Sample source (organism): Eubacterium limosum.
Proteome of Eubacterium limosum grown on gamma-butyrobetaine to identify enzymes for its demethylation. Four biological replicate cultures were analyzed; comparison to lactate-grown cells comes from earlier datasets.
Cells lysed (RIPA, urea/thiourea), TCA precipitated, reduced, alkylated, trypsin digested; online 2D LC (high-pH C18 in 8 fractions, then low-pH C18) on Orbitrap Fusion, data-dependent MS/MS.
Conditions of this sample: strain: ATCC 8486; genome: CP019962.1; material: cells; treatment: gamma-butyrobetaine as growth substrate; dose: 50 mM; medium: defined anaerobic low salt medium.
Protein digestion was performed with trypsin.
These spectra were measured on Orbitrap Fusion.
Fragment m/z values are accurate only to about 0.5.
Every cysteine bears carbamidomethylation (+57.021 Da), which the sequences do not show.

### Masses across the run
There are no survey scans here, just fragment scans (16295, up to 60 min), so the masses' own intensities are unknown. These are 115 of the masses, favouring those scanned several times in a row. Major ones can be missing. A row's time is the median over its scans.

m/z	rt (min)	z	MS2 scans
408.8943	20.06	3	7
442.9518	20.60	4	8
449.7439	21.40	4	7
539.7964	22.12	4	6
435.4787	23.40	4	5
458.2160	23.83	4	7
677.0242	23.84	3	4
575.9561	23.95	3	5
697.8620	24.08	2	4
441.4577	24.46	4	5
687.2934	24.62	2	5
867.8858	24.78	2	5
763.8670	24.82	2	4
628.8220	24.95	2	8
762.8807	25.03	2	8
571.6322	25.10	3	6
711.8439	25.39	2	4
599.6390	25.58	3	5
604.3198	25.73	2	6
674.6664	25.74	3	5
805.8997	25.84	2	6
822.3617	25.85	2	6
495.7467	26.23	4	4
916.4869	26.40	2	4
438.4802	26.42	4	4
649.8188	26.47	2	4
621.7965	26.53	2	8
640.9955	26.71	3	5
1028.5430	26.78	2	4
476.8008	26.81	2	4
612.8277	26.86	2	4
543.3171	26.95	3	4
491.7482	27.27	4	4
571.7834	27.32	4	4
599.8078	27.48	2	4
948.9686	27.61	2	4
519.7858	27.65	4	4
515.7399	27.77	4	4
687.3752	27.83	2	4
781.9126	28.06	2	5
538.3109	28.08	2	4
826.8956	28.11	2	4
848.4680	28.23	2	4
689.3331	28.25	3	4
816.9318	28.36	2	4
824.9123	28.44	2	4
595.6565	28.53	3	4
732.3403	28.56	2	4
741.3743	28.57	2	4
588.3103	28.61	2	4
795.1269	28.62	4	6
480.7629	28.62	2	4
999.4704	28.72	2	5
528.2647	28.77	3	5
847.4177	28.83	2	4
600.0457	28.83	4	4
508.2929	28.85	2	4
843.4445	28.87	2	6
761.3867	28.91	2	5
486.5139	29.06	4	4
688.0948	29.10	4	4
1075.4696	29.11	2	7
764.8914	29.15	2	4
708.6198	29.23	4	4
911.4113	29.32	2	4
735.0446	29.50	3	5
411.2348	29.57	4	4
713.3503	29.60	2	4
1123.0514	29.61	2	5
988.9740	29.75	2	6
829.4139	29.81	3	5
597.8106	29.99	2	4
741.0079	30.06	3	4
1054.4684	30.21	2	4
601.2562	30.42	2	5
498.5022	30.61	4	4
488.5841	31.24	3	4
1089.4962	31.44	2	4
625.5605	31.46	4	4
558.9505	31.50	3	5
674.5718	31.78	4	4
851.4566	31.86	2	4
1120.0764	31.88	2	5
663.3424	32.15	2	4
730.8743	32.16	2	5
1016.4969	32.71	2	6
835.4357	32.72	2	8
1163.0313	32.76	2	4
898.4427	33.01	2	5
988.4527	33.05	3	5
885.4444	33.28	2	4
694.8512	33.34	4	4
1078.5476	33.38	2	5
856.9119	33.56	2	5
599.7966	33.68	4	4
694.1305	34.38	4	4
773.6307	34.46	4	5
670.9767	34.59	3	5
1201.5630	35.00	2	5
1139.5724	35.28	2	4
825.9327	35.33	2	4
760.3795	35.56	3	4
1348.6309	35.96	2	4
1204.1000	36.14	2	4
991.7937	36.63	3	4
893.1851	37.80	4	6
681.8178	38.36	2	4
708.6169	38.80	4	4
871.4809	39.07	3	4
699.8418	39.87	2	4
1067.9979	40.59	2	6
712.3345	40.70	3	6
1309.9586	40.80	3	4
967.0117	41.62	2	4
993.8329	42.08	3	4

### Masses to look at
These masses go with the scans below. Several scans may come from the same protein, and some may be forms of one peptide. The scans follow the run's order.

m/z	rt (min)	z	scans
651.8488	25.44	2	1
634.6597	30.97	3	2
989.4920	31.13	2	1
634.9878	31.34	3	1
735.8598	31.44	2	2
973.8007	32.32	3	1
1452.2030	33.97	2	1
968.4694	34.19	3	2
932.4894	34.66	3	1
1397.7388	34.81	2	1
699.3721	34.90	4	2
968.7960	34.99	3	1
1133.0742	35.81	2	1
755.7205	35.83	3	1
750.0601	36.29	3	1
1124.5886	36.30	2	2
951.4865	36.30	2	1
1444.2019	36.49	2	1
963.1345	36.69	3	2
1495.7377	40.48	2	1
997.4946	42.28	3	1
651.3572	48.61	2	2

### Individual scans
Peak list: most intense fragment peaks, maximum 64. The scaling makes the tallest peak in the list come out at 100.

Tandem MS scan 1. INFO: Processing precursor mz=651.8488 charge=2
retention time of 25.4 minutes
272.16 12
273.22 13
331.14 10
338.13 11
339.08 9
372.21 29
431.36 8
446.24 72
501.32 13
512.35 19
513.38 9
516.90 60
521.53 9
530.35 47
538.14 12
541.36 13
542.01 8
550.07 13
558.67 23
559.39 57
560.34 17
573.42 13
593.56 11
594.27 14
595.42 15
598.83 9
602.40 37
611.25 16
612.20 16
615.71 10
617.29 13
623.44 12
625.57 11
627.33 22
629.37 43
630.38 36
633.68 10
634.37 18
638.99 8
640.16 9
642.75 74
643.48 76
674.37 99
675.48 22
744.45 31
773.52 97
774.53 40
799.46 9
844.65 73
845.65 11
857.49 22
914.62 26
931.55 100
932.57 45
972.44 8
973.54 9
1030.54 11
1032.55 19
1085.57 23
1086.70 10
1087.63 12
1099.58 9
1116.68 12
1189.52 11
Fragment matches: y3 +LAK at 331.14, y4 +N[Deamidated] at 446.24, y5 +I at 559.39, y6 +D at 674.37, y7 +V at 773.52, y8 +A at 844.65, y9 +S at 931.55, y11 +GQ at 1116.68, y12++ +S at 602.40, b4 at 372.21, b6 +SA at 530.35, b7 +V at 629.37, b8 +D at 744.45, b9 +I at 857.49, b10 +N[Deamidated] at 972.44, b11 +L at 1085.57, y5-H2O at 541.36, y11-NH3 at 1099.58, b6-H2O at 512.35, a5 at 431.36, parent-H2O++ at 642.75, b6-H2O isotope at 513.38, y5 isotope at 560.34, y6 isotope at 675.48, y7 isotope at 774.53, y8 isotope at 845.65, y9 isotope at 932.57, b11 isotope at 1086.70
Candidate: VSGQSAVDIN[Deamidated]LAK
Conf.: 99%
Alternatives: -

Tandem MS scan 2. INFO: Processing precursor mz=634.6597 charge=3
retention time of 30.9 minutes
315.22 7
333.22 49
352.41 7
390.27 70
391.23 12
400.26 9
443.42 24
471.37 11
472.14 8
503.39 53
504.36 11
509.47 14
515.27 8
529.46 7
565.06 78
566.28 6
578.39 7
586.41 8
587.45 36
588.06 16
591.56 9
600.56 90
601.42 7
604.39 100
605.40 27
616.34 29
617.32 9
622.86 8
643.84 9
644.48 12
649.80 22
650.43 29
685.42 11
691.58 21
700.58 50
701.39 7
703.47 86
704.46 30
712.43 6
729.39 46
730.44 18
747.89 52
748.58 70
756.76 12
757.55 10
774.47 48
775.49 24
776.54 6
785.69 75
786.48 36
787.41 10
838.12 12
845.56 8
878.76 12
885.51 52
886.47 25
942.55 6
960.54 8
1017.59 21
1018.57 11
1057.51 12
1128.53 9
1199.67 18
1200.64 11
Fragment matches: y3 +GEK at 333.22, y4 +G at 390.27, y5 +L at 503.39, y6 +T at 604.39, y7 +V at 703.47, y7++ at 352.41, y8 +A at 774.47, y9 +A at 845.56, y10 +D at 960.54, y11 +G at 1017.59, y11++ at 509.47, y13++ +GV at 587.45, y14++ +I at 643.84, y17++ +ECV at 838.12, b5 at 616.34, b6 +I at 729.39, b8 +GV at 885.51, b8++ at 443.42, b9 +G at 942.55, b10 +D at 1057.51, b10++ at 529.46, b11 +A at 1128.53, b11++ at 565.06, b12 +A at 1199.67, b12++ at 600.56, b13++ +V at 649.80, b14++ +T at 700.58, b16++ +LG at 785.69, b18++ +GE at 878.76, y3-H2O at 315.22, y6-H2O at 586.41, y7-H2O at 685.42, y13-H2O++ at 578.39, b6-NH3 at 712.43, b12-H2O++ at 591.56, b14-H2O++ at 691.58, b15-H2O++ at 747.89, y4 isotope at 391.23, y5 isotope at 504.36, y6 isotope at 605.40, b5 isotope at 617.32, y7 isotope at 704.46, b6 isotope at 730.44, y8 isotope at 775.49, b8 isotope at 886.47, y11 isotope at 1018.57, b12 isotope at 1200.64
Candidate: INECVIGVGDAAVTLGGEK
Conf.: 99%
Alternatives: -

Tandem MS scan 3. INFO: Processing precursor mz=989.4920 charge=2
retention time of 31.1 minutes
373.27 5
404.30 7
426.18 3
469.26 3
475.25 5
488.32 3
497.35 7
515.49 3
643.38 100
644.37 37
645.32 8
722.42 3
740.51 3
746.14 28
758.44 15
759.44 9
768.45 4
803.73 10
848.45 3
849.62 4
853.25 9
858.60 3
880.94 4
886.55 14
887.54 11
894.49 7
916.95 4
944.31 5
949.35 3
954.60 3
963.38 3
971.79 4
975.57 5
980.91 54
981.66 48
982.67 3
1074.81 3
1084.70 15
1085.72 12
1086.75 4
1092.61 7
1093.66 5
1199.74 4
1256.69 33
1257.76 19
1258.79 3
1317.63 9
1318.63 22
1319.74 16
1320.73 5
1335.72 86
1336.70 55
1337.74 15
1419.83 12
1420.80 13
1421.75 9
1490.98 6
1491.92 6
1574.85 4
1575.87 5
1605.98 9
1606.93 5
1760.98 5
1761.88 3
Fragment matches: y3 +WAK at 404.30, y4 +A at 475.25, y6 +PA at 643.38, y7 +D at 758.44, y8 +K at 886.55, y10 +VV at 1084.70, y11 +D at 1199.74, y12 +G at 1256.69, y13 +Y at 1419.83, y14 +A at 1490.98, y14++ at 746.14, y15 +D at 1605.98, y15++ at 803.73, y16++ +V at 853.25, b3 +CLV at 373.27, b4 +D at 488.32, b6 +AY at 722.42, b8 +GD at 894.49, b10 +VV at 1092.61, b12 +KD at 1335.72, b15 +PAA at 1574.85, b16 +W at 1760.98, y7-H2O at 740.51, b9-H2O at 975.57, b12-H2O at 1317.63, b12-NH3 at 1318.63, parent-H2O++ at 980.91, y6 isotope at 644.37, y7 isotope at 759.44, y10 isotope at 1085.72, b10 isotope at 1093.66, y12 isotope at 1257.76, b12-NH3 isotope at 1319.74, b12 isotope at 1336.70, y13 isotope at 1420.80, y14 isotope at 1491.92, y15 isotope at 1606.93, b16 isotope at 1761.88
Candidate: CLVDAYGDVVKDPAAWAK
Conf.: 99%
Alternatives: -

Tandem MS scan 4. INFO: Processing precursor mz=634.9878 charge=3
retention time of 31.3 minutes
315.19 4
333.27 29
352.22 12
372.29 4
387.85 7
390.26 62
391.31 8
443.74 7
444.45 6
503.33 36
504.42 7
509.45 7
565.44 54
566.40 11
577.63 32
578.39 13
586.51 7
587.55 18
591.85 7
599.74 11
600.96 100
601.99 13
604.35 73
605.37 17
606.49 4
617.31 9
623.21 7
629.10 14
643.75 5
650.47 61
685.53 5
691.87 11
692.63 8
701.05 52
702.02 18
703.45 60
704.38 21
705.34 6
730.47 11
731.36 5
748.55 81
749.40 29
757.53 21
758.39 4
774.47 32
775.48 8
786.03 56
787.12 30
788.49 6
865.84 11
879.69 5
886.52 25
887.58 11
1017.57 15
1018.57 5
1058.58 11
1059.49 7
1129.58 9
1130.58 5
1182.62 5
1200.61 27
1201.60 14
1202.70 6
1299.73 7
Compared with scan 2, this peptide measures about 0.98 Da heavier. The peaks in common include scan 2's y6, y7, y7++, y8, y11, y11++, y13++ and y14++.
Fragment matches: y3 +GEK at 333.27, y4 +G at 390.26, y5 +L at 503.33, y6 +T at 604.35, y7 +V at 703.45, y7++ at 352.22, y8 +A at 774.47, y8++ at 387.85, y11 +GDA at 1017.57, y11++ at 509.45, y13++ +GV at 587.55, y14++ +I at 643.75, b5 at 617.31, b6 +I at 730.47, b8 +GV at 886.52, b10 +GD at 1058.58, b11 +A at 1129.58, b11++ at 565.44, b12 +A at 1200.61, b12++ at 600.96, b13 +V at 1299.73, b13++ at 650.47, b14++ +T at 701.05, b15++ +L at 757.53, b16++ +G at 786.03, y3-H2O at 315.19, y4-H2O at 372.29, y7-H2O at 685.53, b12-H2O at 1182.62, b12-H2O++ at 591.85, b14-H2O++ at 691.87, b15-H2O++ at 748.55, parent-H2O+++ at 629.10, y4 isotope at 391.31, y5 isotope at 504.42, y6 isotope at 605.37, y7 isotope at 704.38, b6 isotope at 731.36, y8 isotope at 775.48, b8 isotope at 887.58, y11 isotope at 1018.57, b10 isotope at 1059.49, b11 isotope at 1130.58, b12 isotope at 1201.60
Candidate: IN[Deamidated]ECVIGVGDAAVTLGGEK
Conf.: 95%
Alternatives: -

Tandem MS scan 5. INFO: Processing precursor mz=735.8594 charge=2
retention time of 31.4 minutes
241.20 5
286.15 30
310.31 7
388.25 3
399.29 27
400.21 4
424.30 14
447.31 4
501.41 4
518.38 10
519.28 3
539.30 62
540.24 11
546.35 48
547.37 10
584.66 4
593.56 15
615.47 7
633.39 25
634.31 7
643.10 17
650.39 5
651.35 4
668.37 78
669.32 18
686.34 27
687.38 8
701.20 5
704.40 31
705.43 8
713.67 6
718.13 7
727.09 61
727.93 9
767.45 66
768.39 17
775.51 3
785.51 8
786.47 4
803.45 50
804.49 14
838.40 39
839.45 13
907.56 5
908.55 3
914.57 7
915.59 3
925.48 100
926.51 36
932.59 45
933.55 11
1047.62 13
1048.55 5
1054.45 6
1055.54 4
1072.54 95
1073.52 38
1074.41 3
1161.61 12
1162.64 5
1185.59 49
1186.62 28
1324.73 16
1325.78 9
Fragment matches: y2 +YK at 310.31, y3 +N at 424.30, y4 +D at 539.30, y5 +E at 668.37, y6 +V at 767.45, y7 +A at 838.40, y8 +S at 925.48, y9 +F at 1072.54, y10 +L at 1185.59, y10++ at 593.56, y11++ +V at 643.10, b3 +N[Deamidated]AV at 286.15, b4 +L at 399.29, b5 +F at 546.35, b6 +S at 633.39, b7 +A at 704.40, b8 +V at 803.45, b9 +E at 932.59, b10 +D at 1047.62, b11 +N at 1161.61, b12 +Y at 1324.73, y5-H2O at 650.39, y8-H2O at 907.56, y9-H2O at 1054.45, b6-H2O at 615.47, b7-H2O at 686.34, b8-H2O at 785.51, b9-H2O at 914.57, a5 at 518.38, a8 at 775.51, parent-H2O++ at 727.09, b4 isotope at 400.21, y4 isotope at 540.24, b5 isotope at 547.37, b6 isotope at 634.31, y5 isotope at 669.32, b7 isotope at 705.43, y6 isotope at 768.39, b8 isotope at 804.49, y7 isotope at 839.45, y8 isotope at 926.51, b9 isotope at 933.55, b10 isotope at 1048.55, y9 isotope at 1073.52, b11 isotope at 1162.64, y10 isotope at 1186.62, b12 isotope at 1325.78
Candidate: N[Deamidated]AVLFSAVEDNYK
Conf.: 99%
Alternatives: -

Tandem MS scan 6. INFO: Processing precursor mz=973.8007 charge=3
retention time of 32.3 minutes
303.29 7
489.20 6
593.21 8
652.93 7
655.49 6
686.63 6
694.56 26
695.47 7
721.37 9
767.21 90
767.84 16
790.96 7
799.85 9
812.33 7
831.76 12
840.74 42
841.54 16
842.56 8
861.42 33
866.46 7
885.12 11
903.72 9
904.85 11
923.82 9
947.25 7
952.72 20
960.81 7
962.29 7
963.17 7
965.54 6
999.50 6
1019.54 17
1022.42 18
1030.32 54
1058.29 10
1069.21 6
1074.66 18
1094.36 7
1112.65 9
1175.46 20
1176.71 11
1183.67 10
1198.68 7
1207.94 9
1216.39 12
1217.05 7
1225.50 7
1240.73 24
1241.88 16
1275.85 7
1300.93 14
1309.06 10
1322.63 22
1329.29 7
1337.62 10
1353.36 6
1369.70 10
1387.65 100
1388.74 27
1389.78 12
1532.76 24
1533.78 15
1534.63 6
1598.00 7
Fragment matches: y3 +GVK at 303.29, y4 +W at 489.20, y8 at 861.42, y10 +NV at 1074.66, y11 +T at 1175.46, y12 +M[Oxidation] at 1322.63, y14 +PI at 1532.76, y14++ at 767.21, y15++ +M[Oxidation] at 840.74, y16++ +Q at 904.85, y19++ +TDL at 1069.21, y21++ +ND at 1183.67, b10 at 999.50, b11 +L at 1112.65, b12 +Q at 1240.73, b13 +M[Oxidation] at 1387.65, b13++ at 694.56, b15 +PI at 1598.00, b15++ at 799.85, b17++ +M[Oxidation]T at 923.82, b19++ +NV at 1030.32, b23++ at 1216.39, b24++ +W at 1309.06, b25++ +G at 1337.62, b9-H2O at 866.46, b13-H2O at 1369.70, b12 isotope at 1241.88, b13 isotope at 1388.74, y14 isotope at 1533.78
Candidate: LAALGQNDTDLQM[Oxidation]PIM[Oxidation]TNVGDEAWGVK
Conf.: 99%
Alternatives: -

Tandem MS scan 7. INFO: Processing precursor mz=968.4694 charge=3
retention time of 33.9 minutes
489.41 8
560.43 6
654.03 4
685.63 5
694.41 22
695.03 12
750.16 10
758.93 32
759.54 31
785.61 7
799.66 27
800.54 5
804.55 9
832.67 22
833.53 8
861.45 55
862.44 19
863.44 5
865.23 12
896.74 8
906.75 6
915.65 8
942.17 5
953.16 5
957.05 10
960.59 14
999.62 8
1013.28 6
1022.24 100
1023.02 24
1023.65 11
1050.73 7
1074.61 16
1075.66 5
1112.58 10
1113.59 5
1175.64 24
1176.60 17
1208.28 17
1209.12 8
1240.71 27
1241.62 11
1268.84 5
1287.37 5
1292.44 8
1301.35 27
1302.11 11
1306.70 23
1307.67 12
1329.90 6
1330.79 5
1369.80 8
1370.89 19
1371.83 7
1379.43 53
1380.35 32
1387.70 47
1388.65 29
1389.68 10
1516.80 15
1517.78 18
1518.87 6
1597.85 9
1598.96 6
Compared with scan 6, this peptide measures about 15.99 Da lighter. The peaks in common include that scan's b13, b13++, b15, b15++, y4, y8, y10 and y11. Moved by the same mass, divided by the ion's charge: scan 6's b17++ to 915.65, b19++ to 1022.24, b23++ to 1208.28, b24++ to 1301.35, b25++ to 1329.90.
Fragment matches: y4 at 489.41, y5 +A at 560.43, y7 +DE at 804.55, y8 +G at 861.45, y9 +V at 960.59, y10 +N at 1074.61, y11 +T at 1175.64, y12 +M at 1306.70, y12++ at 654.03, y14 +PI at 1516.80, y14++ at 758.93, y15++ +M[Oxidation] at 832.67, y16++ +Q at 896.74, y17++ +L at 953.16, b10 at 999.62, b11 +L at 1112.58, b12 +Q at 1240.71, b13 +M[Oxidation] at 1387.70, b13++ at 694.41, b15 +PI at 1597.85, b15++ at 799.66, b16++ +M at 865.23, b17++ +T at 915.65, b19++ +NV at 1022.24, b20++ +G at 1050.73, b23++ +DEA at 1208.28, b24++ +W at 1301.35, b25++ +G at 1329.90, b26++ +V at 1379.43, y14-H2O++ at 750.16, b13-H2O at 1369.80, b13-H2O++ at 685.63, b17-H2O++ at 906.75, b19-H2O++ at 1013.28, y8 isotope at 862.44, y10 isotope at 1075.66, b11 isotope at 1113.59, y11 isotope at 1176.60, b12 isotope at 1241.62, y12 isotope at 1307.67, b13 isotope at 1388.65, b15 isotope at 1598.96
Candidate: LAALGQNDTDLQM[Oxidation]PIMTNVGDEAWGVK
Conf.: 90%
Alternatives: -

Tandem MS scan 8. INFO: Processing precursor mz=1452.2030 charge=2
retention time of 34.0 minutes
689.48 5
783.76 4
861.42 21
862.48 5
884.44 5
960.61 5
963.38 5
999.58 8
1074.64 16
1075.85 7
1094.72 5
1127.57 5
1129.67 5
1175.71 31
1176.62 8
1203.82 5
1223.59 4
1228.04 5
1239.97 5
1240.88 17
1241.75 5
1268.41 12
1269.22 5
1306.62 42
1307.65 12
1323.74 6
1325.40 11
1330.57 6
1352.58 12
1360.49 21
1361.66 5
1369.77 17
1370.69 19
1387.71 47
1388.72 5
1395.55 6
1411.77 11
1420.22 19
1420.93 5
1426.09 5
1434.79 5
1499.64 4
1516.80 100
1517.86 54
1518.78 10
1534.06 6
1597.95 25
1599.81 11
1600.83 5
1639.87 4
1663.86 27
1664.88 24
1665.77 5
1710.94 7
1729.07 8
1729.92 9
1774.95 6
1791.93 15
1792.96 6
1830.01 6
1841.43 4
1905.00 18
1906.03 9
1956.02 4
Same neutral mass as scan 7, in a different charge state and at about the same time. The peaks in common include scan 7's b13, b15, y8, y9, y10, y11, y12 and y14.
Fragment matches: y6 at 689.48, y8 +GD at 861.42, y9 +V at 960.61, y10 +N at 1074.64, y11 +T at 1175.71, y12 +M at 1306.62, y14 +PI at 1516.80, y15 +M[Oxidation] at 1663.86, y16 +Q at 1791.93, y17 +L at 1905.00, y23++ at 1268.41, y25++ +AL at 1360.49, b9 at 884.44, b10 +D at 999.58, b12 +LQ at 1240.88, b13 +M[Oxidation] at 1387.71, b15 +PI at 1597.95, b17 +MT at 1830.01, y16-NH3 at 1774.95, b11-H2O at 1094.72, b12-NH3 at 1223.59, b13-H2O at 1369.77, b13-NH3 at 1370.69, b16-H2O at 1710.94, y8 isotope at 862.48, y11 isotope at 1176.62, b12 isotope at 1241.75, y12 isotope at 1307.65, b13 isotope at 1388.72, y14 isotope at 1517.86, y15 isotope at 1664.88, y16 isotope at 1792.96, y17 isotope at 1906.03
Candidate: LAALGQNDTDLQM[Oxidation]PIMTNVGDEAWGVK
Conf.: 99%
Alternatives: -

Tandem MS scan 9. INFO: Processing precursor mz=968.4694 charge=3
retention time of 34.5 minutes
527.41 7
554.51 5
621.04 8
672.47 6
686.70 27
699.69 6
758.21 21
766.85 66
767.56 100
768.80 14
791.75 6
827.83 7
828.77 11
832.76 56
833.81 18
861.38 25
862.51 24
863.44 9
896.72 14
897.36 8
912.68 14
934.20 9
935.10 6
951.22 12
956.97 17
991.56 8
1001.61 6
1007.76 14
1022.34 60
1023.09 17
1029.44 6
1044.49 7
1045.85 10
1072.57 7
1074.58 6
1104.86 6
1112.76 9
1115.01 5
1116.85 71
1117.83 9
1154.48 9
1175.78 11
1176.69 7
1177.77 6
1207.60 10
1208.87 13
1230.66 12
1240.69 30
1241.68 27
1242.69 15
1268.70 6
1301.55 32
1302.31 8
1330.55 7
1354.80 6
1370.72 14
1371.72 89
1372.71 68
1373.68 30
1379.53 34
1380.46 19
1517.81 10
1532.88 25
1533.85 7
Same precursor as scan 7. A modification may sit on another residue here, which would move the fragments between the two sites. The peaks in common include that scan's b12, b19++, b24++, b26++, y8, y10, y15++ and y16++.
Fragment matches: y8 at 861.38, y10 +NV at 1074.58, y14 at 1532.88, y14++ at 766.85, y15++ +M at 832.76, y16++ +Q at 896.72, b6 at 554.51, b11 at 1112.76, b12 +Q at 1240.69, b13 +M at 1371.72, b13++ at 686.70, b15++ +PI at 791.75, b19++ at 1022.34, b24++ at 1301.55, b26++ +GV at 1379.53, y6-NH3 at 672.47, y18-H2O++ at 1001.61, y22-H2O++ at 1230.66, y21++ or y11 at 1175.78, b12 isotope at 1241.68, b13 isotope at 1372.71, y14 isotope at 1533.85
Candidate: LAALGQNDTDLQMPIM[Oxidation]TNVGDEAWGVK
Conf.: 90%
Alternatives: -

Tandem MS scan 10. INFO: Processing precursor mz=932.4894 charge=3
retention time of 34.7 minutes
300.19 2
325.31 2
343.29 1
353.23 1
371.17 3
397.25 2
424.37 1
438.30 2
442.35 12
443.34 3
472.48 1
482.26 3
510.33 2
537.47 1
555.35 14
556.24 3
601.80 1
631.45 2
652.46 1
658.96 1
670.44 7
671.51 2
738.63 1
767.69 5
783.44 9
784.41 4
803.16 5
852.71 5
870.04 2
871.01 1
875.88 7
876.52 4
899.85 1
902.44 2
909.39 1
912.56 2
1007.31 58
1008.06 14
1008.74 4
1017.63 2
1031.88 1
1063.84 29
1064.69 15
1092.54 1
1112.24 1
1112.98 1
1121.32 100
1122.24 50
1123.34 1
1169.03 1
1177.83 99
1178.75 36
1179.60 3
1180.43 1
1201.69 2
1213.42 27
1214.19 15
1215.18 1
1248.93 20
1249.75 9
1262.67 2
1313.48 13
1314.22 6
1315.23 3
Fragment matches: y11 at 1201.69, y14++ +GCN[Deamidated] at 767.69, y15++ +A at 803.16, y16++ +V at 852.71, y19++ +PLV at 1007.31, y20++ +L at 1063.84, y21++ +D at 1121.32, y22++ +I at 1177.83, y23++ +A at 1213.42, y24++ +A at 1248.93, y25++ +E at 1313.48, b3 +AVE at 300.19, b4 +A at 371.17, b5 +A at 442.35, b6 +I at 555.35, b7 +D at 670.44, b8 +L at 783.44, b5 isotope at 443.34, b6 isotope at 556.24, b7 isotope at 671.51, b8 isotope at 784.41
Candidate: AVEAAIDLPLVVAGCN[Deamidated]NAEKDGDLLVK
Conf.: 55%
Alternatives: AVEAAIDLPLVVAGCNN[Deamidated]AEKDGDLLVK 30%
Same sequence; the site is what is uncertain.

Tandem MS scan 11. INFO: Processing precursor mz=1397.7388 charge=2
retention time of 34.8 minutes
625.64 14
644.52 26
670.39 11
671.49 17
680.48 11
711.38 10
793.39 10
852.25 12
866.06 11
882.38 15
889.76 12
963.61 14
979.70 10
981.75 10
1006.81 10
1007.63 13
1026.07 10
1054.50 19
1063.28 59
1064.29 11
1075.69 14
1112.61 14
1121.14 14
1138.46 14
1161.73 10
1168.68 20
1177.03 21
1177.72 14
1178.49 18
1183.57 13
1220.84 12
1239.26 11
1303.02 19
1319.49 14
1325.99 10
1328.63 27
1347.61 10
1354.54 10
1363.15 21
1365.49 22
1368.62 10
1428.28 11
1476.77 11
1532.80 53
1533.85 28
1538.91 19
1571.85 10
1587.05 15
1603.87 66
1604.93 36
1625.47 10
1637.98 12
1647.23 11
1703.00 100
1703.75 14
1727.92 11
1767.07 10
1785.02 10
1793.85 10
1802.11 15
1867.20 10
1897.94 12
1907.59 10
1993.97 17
Fragment matches: y6 at 644.52, y14 at 1532.80, y15 +A at 1603.87, y16 +V at 1703.00, y16++ at 852.25, y17 +V at 1802.11, y19++ +PL at 1006.81, y20++ +L at 1063.28, b7 at 670.39, y17-NH3 at 1785.02, y14 isotope at 1533.85, y15 isotope at 1604.93
Candidate: AVEAAIDLPLVVAGCNNAEKDGDLLVK
Conf.: 90%
Alternatives: -

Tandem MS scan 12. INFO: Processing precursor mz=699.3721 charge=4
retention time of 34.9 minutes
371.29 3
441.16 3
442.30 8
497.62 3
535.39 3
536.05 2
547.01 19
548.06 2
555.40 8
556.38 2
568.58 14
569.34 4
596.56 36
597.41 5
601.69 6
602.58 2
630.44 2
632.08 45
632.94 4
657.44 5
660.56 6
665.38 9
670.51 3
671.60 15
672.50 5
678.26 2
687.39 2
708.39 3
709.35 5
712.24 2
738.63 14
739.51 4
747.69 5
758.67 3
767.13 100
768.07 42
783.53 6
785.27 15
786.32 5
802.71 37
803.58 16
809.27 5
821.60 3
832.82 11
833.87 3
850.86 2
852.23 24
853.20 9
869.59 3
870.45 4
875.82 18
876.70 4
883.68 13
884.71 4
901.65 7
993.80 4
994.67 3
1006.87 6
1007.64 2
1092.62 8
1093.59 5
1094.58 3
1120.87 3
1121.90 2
Fragment matches: y13++ at 738.63, y14++ +G at 767.13, y15++ +A at 802.71, y16++ +V at 852.23, y16+++ at 568.58, y17++ +V at 901.65, y19+++ +PL at 671.60, y21++ +DL at 1120.87, y22+++ +I at 785.27, y24+++ +AA at 832.82, y25+++ +E at 875.82, b4 at 371.29, b5 +A at 442.30, b6 +I at 555.40, b7 +D at 670.51, b8 +L at 783.53, b11 +PLV at 1092.62, b11++ at 547.01, b12++ +V at 596.56, b13++ +A at 632.08, b6 isotope at 556.38, b11 isotope at 1093.59
Candidate: AVEAAIDLPLVVAGCNNAEKDGDLLVK
Conf.: 99%
Alternatives: -

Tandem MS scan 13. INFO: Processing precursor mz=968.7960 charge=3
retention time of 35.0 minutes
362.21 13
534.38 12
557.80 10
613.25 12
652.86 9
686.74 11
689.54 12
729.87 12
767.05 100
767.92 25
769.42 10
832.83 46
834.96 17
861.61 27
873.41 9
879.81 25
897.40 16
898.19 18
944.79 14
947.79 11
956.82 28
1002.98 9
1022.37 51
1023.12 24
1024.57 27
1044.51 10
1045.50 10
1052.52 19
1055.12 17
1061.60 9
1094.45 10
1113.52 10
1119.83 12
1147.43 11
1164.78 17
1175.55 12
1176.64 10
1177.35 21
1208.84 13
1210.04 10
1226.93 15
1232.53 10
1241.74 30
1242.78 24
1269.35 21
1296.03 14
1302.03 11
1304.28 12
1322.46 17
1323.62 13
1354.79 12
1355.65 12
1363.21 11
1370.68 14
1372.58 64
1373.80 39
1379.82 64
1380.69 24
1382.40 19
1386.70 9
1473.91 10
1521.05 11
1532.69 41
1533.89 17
Fragment matches: y6 at 689.54, y8 +GD at 861.61, y11 +TNV at 1175.55, y12 +M[Oxidation] at 1322.46, y14 +PI at 1532.69, y14++ at 767.05, y15++ +M at 832.83, b11 at 1113.52, b12 +Q at 1241.74, b13 +M at 1372.58, b13++ at 686.74, b19++ at 1022.37, b23++ at 1208.84, b24++ +W at 1302.03, b26++ +GV at 1379.82, b26-H2O++ at 1370.68, y11 isotope at 1176.64, b12 isotope at 1242.78, y12 isotope at 1323.62, y14 isotope at 1533.89
Candidate: LAALGQN[Deamidated]DTDLQMPIM[Oxidation]TNVGDEAWGVK
Conf.: 40%
Alternatives: LAALGQNDTDLQ[Deamidated]MPIM[Oxidation]TNVGDEAWGVK 30%; LAALGQ[Deamidated]NDTDLQMPIM[Oxidation]TNVGDEAWGVK 15%
Same sequence; the site is what is uncertain.

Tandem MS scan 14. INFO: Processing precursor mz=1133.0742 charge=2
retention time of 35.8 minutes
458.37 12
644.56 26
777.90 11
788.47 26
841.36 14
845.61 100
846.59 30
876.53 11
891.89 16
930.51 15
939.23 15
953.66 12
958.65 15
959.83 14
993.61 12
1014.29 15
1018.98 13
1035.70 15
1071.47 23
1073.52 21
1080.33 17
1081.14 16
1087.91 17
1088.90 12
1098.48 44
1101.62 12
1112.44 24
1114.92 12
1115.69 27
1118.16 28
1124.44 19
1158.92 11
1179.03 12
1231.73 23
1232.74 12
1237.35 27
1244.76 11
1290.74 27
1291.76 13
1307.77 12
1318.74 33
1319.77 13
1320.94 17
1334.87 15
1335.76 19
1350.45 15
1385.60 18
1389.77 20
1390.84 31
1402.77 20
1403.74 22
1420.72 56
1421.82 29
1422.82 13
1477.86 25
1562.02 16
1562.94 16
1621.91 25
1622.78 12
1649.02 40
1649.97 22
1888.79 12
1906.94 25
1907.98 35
Fragment matches: y4 at 458.37, y6 +N[Deamidated]A at 644.56, y8 +GS at 788.47, y9 +G at 845.61, y10 +I at 958.65, y11 +L at 1071.47, y12 +C at 1231.73, y13 +S at 1318.74, y14 +A at 1389.77, y16 +TA at 1562.02, y17 +S at 1649.02, y19++ +EV at 939.23, b9 at 876.53, b13 at 1307.77, b14 +I at 1420.72, b15 +G at 1477.86, b17 +GS at 1621.91, b20 +N[Deamidated]AV at 1906.94, b14-H2O at 1402.77, b20-H2O at 1888.79, parent-H2O++ at 1124.44, y9 isotope at 846.59, y12 isotope at 1232.74, y13 isotope at 1319.77, b14 isotope at 1421.82, y16 isotope at 1562.94, b17 isotope at 1622.78, y17 isotope at 1649.97, b20 isotope at 1907.98
Candidate: GIAM[Oxidation]EVSTAASCLIGGSN[Deamidated]AVIVK
Conf.: 90%
Alternatives: -

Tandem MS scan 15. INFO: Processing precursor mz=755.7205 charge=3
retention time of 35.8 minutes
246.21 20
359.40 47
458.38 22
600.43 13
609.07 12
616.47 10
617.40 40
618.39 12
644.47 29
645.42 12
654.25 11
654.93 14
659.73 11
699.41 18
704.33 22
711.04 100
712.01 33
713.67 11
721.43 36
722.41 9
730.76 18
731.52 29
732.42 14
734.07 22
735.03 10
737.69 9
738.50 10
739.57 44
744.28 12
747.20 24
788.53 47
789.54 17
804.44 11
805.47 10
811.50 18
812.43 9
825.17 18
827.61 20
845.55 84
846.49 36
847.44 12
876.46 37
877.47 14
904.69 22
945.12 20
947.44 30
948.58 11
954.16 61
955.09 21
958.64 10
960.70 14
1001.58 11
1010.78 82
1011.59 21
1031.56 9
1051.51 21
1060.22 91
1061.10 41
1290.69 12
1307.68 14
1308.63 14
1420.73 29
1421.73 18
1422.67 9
Same neutral mass as scan 14, in a different charge state and at about the same time. Recurring here: scan 14's b9, b13, b14, y4, y6, y8, y9 and y10.
Fragment matches: y2 +VK at 246.21, y3 +I at 359.40, y4 +V at 458.38, y6 +N[Deamidated]A at 644.47, y7 +S at 731.52, y8 +G at 788.53, y9 +G at 845.55, y10 +I at 958.64, y12++ +CL at 616.47, y17++ at 825.17, b6 at 617.40, b7 +S at 704.33, b9 +TA at 876.46, b10 +A at 947.44, b13 +SCL at 1307.68, b13++ at 654.25, b14 +I at 1420.73, b14++ at 711.04, b15++ +G at 739.57, b17++ +GS at 811.50, b19++ +N[Deamidated]A at 904.69, b20++ +V at 954.16, b21++ +I at 1010.78, b22++ +V at 1060.22, y9-H2O at 827.61, b20-H2O++ at 945.12, b21-H2O++ at 1001.58, b6 isotope at 618.39, y6 isotope at 645.42, y7 isotope at 732.42, y8 isotope at 789.54, y9 isotope at 846.49, b9 isotope at 877.47, b10 isotope at 948.58, b13 isotope at 1308.63, b14 isotope at 1421.73
Candidate: GIAM[Oxidation]EVSTAASCLIGGSN[Deamidated]AVIVK
Conf.: 95%
Alternatives: -

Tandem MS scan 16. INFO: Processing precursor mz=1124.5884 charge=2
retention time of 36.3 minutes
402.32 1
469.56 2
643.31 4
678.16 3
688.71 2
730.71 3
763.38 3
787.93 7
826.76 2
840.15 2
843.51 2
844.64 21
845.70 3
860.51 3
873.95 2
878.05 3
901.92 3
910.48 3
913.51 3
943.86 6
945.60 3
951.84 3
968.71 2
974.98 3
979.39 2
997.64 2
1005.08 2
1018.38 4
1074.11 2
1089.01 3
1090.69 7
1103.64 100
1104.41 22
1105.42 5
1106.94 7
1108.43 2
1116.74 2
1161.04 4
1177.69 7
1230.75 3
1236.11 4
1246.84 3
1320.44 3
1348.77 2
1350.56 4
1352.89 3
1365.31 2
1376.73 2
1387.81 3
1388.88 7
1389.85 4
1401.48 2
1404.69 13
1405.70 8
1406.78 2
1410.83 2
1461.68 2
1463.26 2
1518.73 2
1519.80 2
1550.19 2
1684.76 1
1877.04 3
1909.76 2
Fragment matches: y6 at 643.31, y9 +GGS at 844.64, y12 +CLI at 1230.75, y14 +AS at 1388.88, y18++ at 873.95, b9 at 860.51, b11 +AS at 1018.38, b14 +CLI at 1404.69, b15 +G at 1461.68, b16 +G at 1518.73, b10-H2O at 913.51, a14 at 1376.73, y9 isotope at 845.70, y14 isotope at 1389.85, b14 isotope at 1405.70
Candidate: GIAMEVSTAASCLIGGSNAVIVK
Conf.: 90%
Alternatives: -

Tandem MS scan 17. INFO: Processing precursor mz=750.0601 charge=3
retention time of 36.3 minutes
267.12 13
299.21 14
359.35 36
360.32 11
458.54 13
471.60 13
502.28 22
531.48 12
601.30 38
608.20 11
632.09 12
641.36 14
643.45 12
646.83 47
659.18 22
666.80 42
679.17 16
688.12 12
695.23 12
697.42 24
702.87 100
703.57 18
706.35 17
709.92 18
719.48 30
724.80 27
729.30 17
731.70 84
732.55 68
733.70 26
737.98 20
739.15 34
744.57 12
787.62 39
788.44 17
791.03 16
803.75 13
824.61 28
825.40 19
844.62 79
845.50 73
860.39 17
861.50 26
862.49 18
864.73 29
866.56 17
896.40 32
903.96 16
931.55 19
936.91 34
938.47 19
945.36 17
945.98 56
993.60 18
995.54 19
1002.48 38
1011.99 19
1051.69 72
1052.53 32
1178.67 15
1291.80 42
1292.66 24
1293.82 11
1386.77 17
Relative to scan 15, this peptide measures about 16.98 Da lighter. Recurring here: scan 15's y3 and y4. Shifted by that mass, divided by the ion's charge: that scan's b14++ to 702.87, b19++ to 896.40, b21++ to 1002.48, b22++ to 1051.69.
Fragment matches: y3 +IVK at 359.35, y4 +V at 458.54, y6 +NA at 643.45, y8 +GS at 787.62, y9 +G at 844.62, y14++ at 695.23, y17++ +STA at 824.61, y19++ +EV at 938.47, b5 at 502.28, b6 +V at 601.30, b10 at 931.55, b12 +SC at 1178.67, b13 +L at 1291.80, b14++ +I at 702.87, b15++ +G at 731.70, b17++ +GS at 803.75, b19++ +NA at 896.40, b21++ +VI at 1002.48, b22++ +V at 1051.69, b14-H2O at 1386.77, b9 or b18++ at 860.39, y3 isotope at 360.32, y8 isotope at 788.44, b13 isotope at 1292.66
Candidate: GIAMEVSTAASCLIGGSNAVIVK
Conf.: 99%
Alternatives: -

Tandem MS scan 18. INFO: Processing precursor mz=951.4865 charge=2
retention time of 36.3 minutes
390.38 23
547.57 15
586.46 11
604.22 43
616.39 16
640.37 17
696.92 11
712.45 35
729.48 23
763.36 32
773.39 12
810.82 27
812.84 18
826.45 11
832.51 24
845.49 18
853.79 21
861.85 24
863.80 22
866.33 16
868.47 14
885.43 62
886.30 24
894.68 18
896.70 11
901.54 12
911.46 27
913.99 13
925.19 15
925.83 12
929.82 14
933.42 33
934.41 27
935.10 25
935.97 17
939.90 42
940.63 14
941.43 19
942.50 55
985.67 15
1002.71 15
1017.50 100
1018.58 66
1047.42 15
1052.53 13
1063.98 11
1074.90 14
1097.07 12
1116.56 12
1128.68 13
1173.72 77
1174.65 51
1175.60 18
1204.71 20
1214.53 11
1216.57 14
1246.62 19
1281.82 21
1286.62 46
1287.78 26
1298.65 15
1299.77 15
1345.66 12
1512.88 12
The same neutral mass as scan 2, in a different charge state, but 5 min later. Recurring here: that scan's b5, b6, b8, b11, y4, y6, y9 and y11.
Fragment matches: y4 at 390.38, y6 +TL at 604.22, y9 +AAV at 845.49, y11 +GD at 1017.50, y12 +V at 1116.56, y13 +G at 1173.72, y14 +I at 1286.62, y16++ +CV at 773.39, b5 at 616.39, b6 +I at 729.48, b8 +GV at 885.43, b11 +GDA at 1128.68, b13 +AV at 1298.65, b15 +TL at 1512.88, b6-NH3 at 712.45, b8-NH3 at 868.47, b8 isotope at 886.30, y11 isotope at 1018.58, y13 isotope at 1174.65, y14 isotope at 1287.78, b13 isotope at 1299.77
Candidate: INECVIGVGDAAVTLGGEK
Conf.: 99%
Alternatives: -

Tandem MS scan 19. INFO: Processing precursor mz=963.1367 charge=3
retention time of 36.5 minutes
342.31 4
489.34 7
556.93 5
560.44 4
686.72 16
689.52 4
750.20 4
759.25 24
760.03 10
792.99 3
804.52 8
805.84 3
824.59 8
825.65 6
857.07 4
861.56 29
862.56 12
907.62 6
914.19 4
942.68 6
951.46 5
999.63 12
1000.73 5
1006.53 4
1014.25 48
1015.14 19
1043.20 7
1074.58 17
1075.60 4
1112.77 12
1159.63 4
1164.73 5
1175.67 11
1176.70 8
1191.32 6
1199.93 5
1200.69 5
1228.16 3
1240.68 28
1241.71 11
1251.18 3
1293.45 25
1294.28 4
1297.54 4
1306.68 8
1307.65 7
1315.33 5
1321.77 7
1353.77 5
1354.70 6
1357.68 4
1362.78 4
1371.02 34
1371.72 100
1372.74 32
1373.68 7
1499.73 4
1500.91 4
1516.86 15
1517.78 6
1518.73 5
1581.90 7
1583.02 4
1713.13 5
Against scan 7, this peptide measures about 16.00 Da lighter. The peaks in common include scan 7's y5, y7, y8, y10, y11, y12, y14 and y14++. Moved by the same mass, divided by the ion's charge: scan 7's b13 to 1371.72, b13++ to 686.72, b15 to 1581.90, b16++ to 857.07, b17++ to 907.62.
Fragment matches: y4 at 489.34, y5 +A at 560.44, y6 +E at 689.52, y7 +D at 804.52, y8 +G at 861.56, y10 +NV at 1074.58, y11 +T at 1175.67, y12 +M at 1306.68, y14 +PI at 1516.86, y14++ at 759.25, y15++ +M at 824.59, b10 at 999.63, b11 +L at 1112.77, b12 +Q at 1240.68, b13 +M at 1371.72, b13++ at 686.72, b15 +PI at 1581.90, b16++ +M at 857.07, b17++ +T at 907.62, b19++ +NV at 1014.25, b22++ +GDE at 1164.73, b24++ +AW at 1293.45, b25++ +G at 1321.77, b26++ +V at 1371.02, y23-H2O++ at 1251.18, b13-H2O at 1353.77, b13-NH3 at 1354.70, b23-H2O++ at 1191.32, y8 isotope at 862.56, b10 isotope at 1000.73, y10 isotope at 1075.60, y11 isotope at 1176.70, b12 isotope at 1241.71, y12 isotope at 1307.65, b13 isotope at 1372.74, y14 isotope at 1517.78, b15 isotope at 1583.02
Candidate: LAALGQNDTDLQMPIMTNVGDEAWGVK
Conf.: 90%
Alternatives: -

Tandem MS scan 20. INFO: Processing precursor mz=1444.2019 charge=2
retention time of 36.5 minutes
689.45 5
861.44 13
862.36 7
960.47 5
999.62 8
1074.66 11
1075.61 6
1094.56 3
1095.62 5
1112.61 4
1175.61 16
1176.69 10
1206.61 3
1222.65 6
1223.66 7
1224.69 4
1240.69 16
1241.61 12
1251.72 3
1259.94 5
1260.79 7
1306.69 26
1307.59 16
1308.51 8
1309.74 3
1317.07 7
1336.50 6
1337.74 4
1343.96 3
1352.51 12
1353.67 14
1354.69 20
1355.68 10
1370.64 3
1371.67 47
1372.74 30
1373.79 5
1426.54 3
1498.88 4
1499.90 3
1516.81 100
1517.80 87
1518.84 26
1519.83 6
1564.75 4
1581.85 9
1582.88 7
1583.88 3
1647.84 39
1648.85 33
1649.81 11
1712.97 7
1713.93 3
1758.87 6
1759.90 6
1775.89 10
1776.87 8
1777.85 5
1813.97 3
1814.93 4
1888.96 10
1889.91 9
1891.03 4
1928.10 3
The same neutral mass as scan 19, in a different charge state and at about the same time. Shared peaks include scan 19's b13, b15, y6, y8, y10, y11, y12 and y14.
Fragment matches: y6 at 689.45, y8 +GD at 861.44, y9 +V at 960.47, y10 +N at 1074.66, y11 +T at 1175.61, y12 +M at 1306.69, y14 +PI at 1516.81, y15 +M at 1647.84, y16 +Q at 1775.89, y17 +L at 1888.96, y25++ at 1352.51, b10 at 999.62, b11 +L at 1112.61, b12 +Q at 1240.69, b13 +M at 1371.67, b15 +PI at 1581.85, b16 +M at 1712.97, b17 +T at 1813.97, b18 +N at 1928.10, y14-H2O at 1498.88, y16-NH3 at 1758.87, b11-H2O at 1094.56, b11-NH3 at 1095.62, b12-H2O at 1222.65, b12-NH3 at 1223.66, b13-H2O at 1353.67, b13-NH3 at 1354.69, b15-NH3 at 1564.75, y8 isotope at 862.36, y10 isotope at 1075.61, y11 isotope at 1176.69, b12-NH3 isotope at 1224.69, b12 isotope at 1241.61, y12 isotope at 1307.59, b13-NH3 isotope at 1355.68, b13 isotope at 1372.74, y14-H2O isotope at 1499.90, y14 isotope at 1517.80, b15 isotope at 1582.88, y15 isotope at 1648.85, b16 isotope at 1713.93, y16-NH3 isotope at 1759.90, y16 isotope at 1776.87, b17 isotope at 1814.93, y17 isotope at 1889.91
Candidate: LAALGQNDTDLQMPIMTNVGDEAWGVK
Conf.: 99%
Alternatives: -

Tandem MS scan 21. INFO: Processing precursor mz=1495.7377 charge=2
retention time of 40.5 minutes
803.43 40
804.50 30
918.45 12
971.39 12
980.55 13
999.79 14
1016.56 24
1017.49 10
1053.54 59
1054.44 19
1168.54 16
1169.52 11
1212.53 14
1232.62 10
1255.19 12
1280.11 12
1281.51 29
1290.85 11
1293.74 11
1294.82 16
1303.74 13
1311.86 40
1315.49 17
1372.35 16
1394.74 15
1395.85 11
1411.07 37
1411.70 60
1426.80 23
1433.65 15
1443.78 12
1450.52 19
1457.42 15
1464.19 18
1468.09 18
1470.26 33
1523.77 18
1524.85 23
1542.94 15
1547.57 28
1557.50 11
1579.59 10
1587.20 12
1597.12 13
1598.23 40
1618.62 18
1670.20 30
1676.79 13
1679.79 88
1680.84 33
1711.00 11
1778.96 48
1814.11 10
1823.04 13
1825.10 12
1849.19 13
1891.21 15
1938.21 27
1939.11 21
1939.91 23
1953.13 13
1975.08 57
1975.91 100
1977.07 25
Fragment matches: y6 at 803.43, y8 +SY at 1053.54, y9 +D at 1168.54, y10 +L at 1281.51, y11 +I at 1394.74, y12 +E at 1523.77, y14 +GV at 1679.79, y15 +V at 1778.96, y17 +PV at 1975.08, y26++ at 1411.07, b11 at 1016.56, b14 +PVV at 1311.86, b19 at 1823.04, b20 +D at 1938.21, b14-H2O at 1293.74, b11 isotope at 1017.49, y8 isotope at 1054.44, y9 isotope at 1169.52, y11 isotope at 1395.85, y14 isotope at 1680.84, b20 isotope at 1939.11
Candidate: GLPFLSGEGSAPVVGVEILDSYPEDWEK
Conf.: 90%
Alternatives: -

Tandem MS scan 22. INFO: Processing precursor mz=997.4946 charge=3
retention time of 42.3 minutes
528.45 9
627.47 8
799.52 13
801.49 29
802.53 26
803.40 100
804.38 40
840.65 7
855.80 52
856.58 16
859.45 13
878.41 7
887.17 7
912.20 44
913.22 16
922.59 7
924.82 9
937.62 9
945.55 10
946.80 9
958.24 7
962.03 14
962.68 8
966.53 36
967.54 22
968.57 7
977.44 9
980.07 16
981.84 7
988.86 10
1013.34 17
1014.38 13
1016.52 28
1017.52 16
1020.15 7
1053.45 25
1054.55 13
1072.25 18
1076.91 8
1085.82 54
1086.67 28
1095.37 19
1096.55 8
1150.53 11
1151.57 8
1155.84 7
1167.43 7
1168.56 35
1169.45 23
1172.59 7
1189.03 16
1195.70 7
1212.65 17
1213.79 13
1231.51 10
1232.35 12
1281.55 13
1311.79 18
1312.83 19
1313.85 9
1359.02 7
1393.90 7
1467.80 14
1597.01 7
The same neutral mass as scan 21, in a different charge state, but 2 min later. Recurring here: that scan's b11, b14, y6, y8, y9 and y10.
Fragment matches: y6 at 803.40, y7 +Y at 966.53, y8 +S at 1053.45, y9 +D at 1168.56, y10 +L at 1281.55, y14++ at 840.65, y22++ at 1189.03, y23++ +S at 1232.35, b5 at 528.45, b8 +SGE at 801.49, b10 +GS at 945.55, b11 +A at 1016.52, b13 +PV at 1212.65, b14 +V at 1311.79, b16 +GV at 1467.80, b17 +E at 1597.01, b18++ +I at 855.80, b19++ +L at 912.20, b21++ +DS at 1013.34, y9-H2O at 1150.53, b13-NH3 at 1195.70, b22-H2O++ at 1085.82, y6 isotope at 804.38, y7 isotope at 967.54, b11 isotope at 1017.52, y8 isotope at 1054.55, y9-H2O isotope at 1151.57, y9 isotope at 1169.45, b13 isotope at 1213.79
Candidate: GLPFLSGEGSAPVVGVEILDSYPEDWEK
Conf.: 99%
Alternatives: -

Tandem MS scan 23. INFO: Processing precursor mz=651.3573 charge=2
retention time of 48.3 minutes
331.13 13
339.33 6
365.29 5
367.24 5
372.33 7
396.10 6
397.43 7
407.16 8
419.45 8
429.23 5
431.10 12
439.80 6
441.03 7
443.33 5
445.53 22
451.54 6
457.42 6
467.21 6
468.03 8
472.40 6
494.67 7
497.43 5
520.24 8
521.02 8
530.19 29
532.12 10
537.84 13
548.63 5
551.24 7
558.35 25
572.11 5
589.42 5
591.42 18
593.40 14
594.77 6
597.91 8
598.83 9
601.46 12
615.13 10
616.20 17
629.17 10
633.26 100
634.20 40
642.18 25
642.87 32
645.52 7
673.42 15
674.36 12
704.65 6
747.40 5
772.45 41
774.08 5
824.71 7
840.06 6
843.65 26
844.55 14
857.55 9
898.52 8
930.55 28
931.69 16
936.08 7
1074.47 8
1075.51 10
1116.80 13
Compared with scan 1, this peptide measures about 0.98 Da lighter. Recurring here: scan 1's b4, b6, b7, b9 and y3.
Fragment matches: y3 +LAK at 331.13, y5 +IN at 558.35, y6 +D at 673.42, y7 +V at 772.45, y8 +A at 843.65, y9 +S at 930.55, b4 at 372.33, b6 +SA at 530.19, b7 +V at 629.17, b9 +DI at 857.55, a5 at 431.10, parent-H2O++ at 642.18, y8 isotope at 844.55, y9 isotope at 931.69
Candidate: VSGQSAVDINLAK
Conf.: 99%
Alternatives: -

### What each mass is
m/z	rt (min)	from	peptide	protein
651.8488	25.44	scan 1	VSGQSAVDIN[Deamidated]LAK	acsD
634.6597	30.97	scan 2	INECVIGVGDAAVTLGGEK	acsD
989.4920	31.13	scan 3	CLVDAYGDVVKDPAAWAK	acsD
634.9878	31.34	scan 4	IN[Deamidated]ECVIGVGDAAVTLGGEK	acsD
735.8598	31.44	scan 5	N[Deamidated]AVLFSAVEDNYK	acsD
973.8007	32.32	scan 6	LAALGQNDTDLQM[Oxidation]PIM[Oxidation]TNVGDEAWGVK	acsD
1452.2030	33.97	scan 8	LAALGQNDTDLQM[Oxidation]PIMTNVGDEAWGVK	acsD
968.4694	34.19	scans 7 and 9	LAALGQNDTDLQM[Oxidation]PIMTNVGDEAWGVK	acsD
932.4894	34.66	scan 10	AVEAAIDLPLVVAGCN[Deamidated]NAEKDGDLLVK (uncertain)	acsD, if the peptide is right
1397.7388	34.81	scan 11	AVEAAIDLPLVVAGCNNAEKDGDLLVK	acsD
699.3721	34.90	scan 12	AVEAAIDLPLVVAGCNNAEKDGDLLVK	acsD
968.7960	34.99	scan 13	LAALGQN[Deamidated]DTDLQMPIM[Oxidation]TNVGDEAWGVK (site uncertain)	acsD
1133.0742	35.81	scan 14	GIAM[Oxidation]EVSTAASCLIGGSN[Deamidated]AVIVK	acsD
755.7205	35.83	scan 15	GIAM[Oxidation]EVSTAASCLIGGSN[Deamidated]AVIVK	acsD
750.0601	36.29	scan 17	GIAMEVSTAASCLIGGSNAVIVK	acsD
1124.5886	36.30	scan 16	GIAMEVSTAASCLIGGSNAVIVK	acsD
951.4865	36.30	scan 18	INECVIGVGDAAVTLGGEK	acsD
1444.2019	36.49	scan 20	LAALGQNDTDLQMPIMTNVGDEAWGVK	acsD
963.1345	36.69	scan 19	LAALGQNDTDLQMPIMTNVGDEAWGVK	acsD
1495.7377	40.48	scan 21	GLPFLSGEGSAPVVGVEILDSYPEDWEK	acsD
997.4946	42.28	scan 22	GLPFLSGEGSAPVVGVEILDSYPEDWEK	acsD
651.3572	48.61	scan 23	VSGQSAVDINLAK	acsD

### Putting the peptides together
- Scans 1, 2, 3, 4, 5, 6, 7, 8, 9, 11, 12, 13, 14, 15, 16, 17, 18, 19, 20, 21, 22 and 23: 8 peptides of Acetyl-CoA decarbonylase/synthase complex subunit delta (acsD, A0AAC9QTQ6). These scans cover residues 14-78, 114-140, 149-161, 174-186, 227-253 and 272-294 of its 311 residues. Scan 10 may belong here too.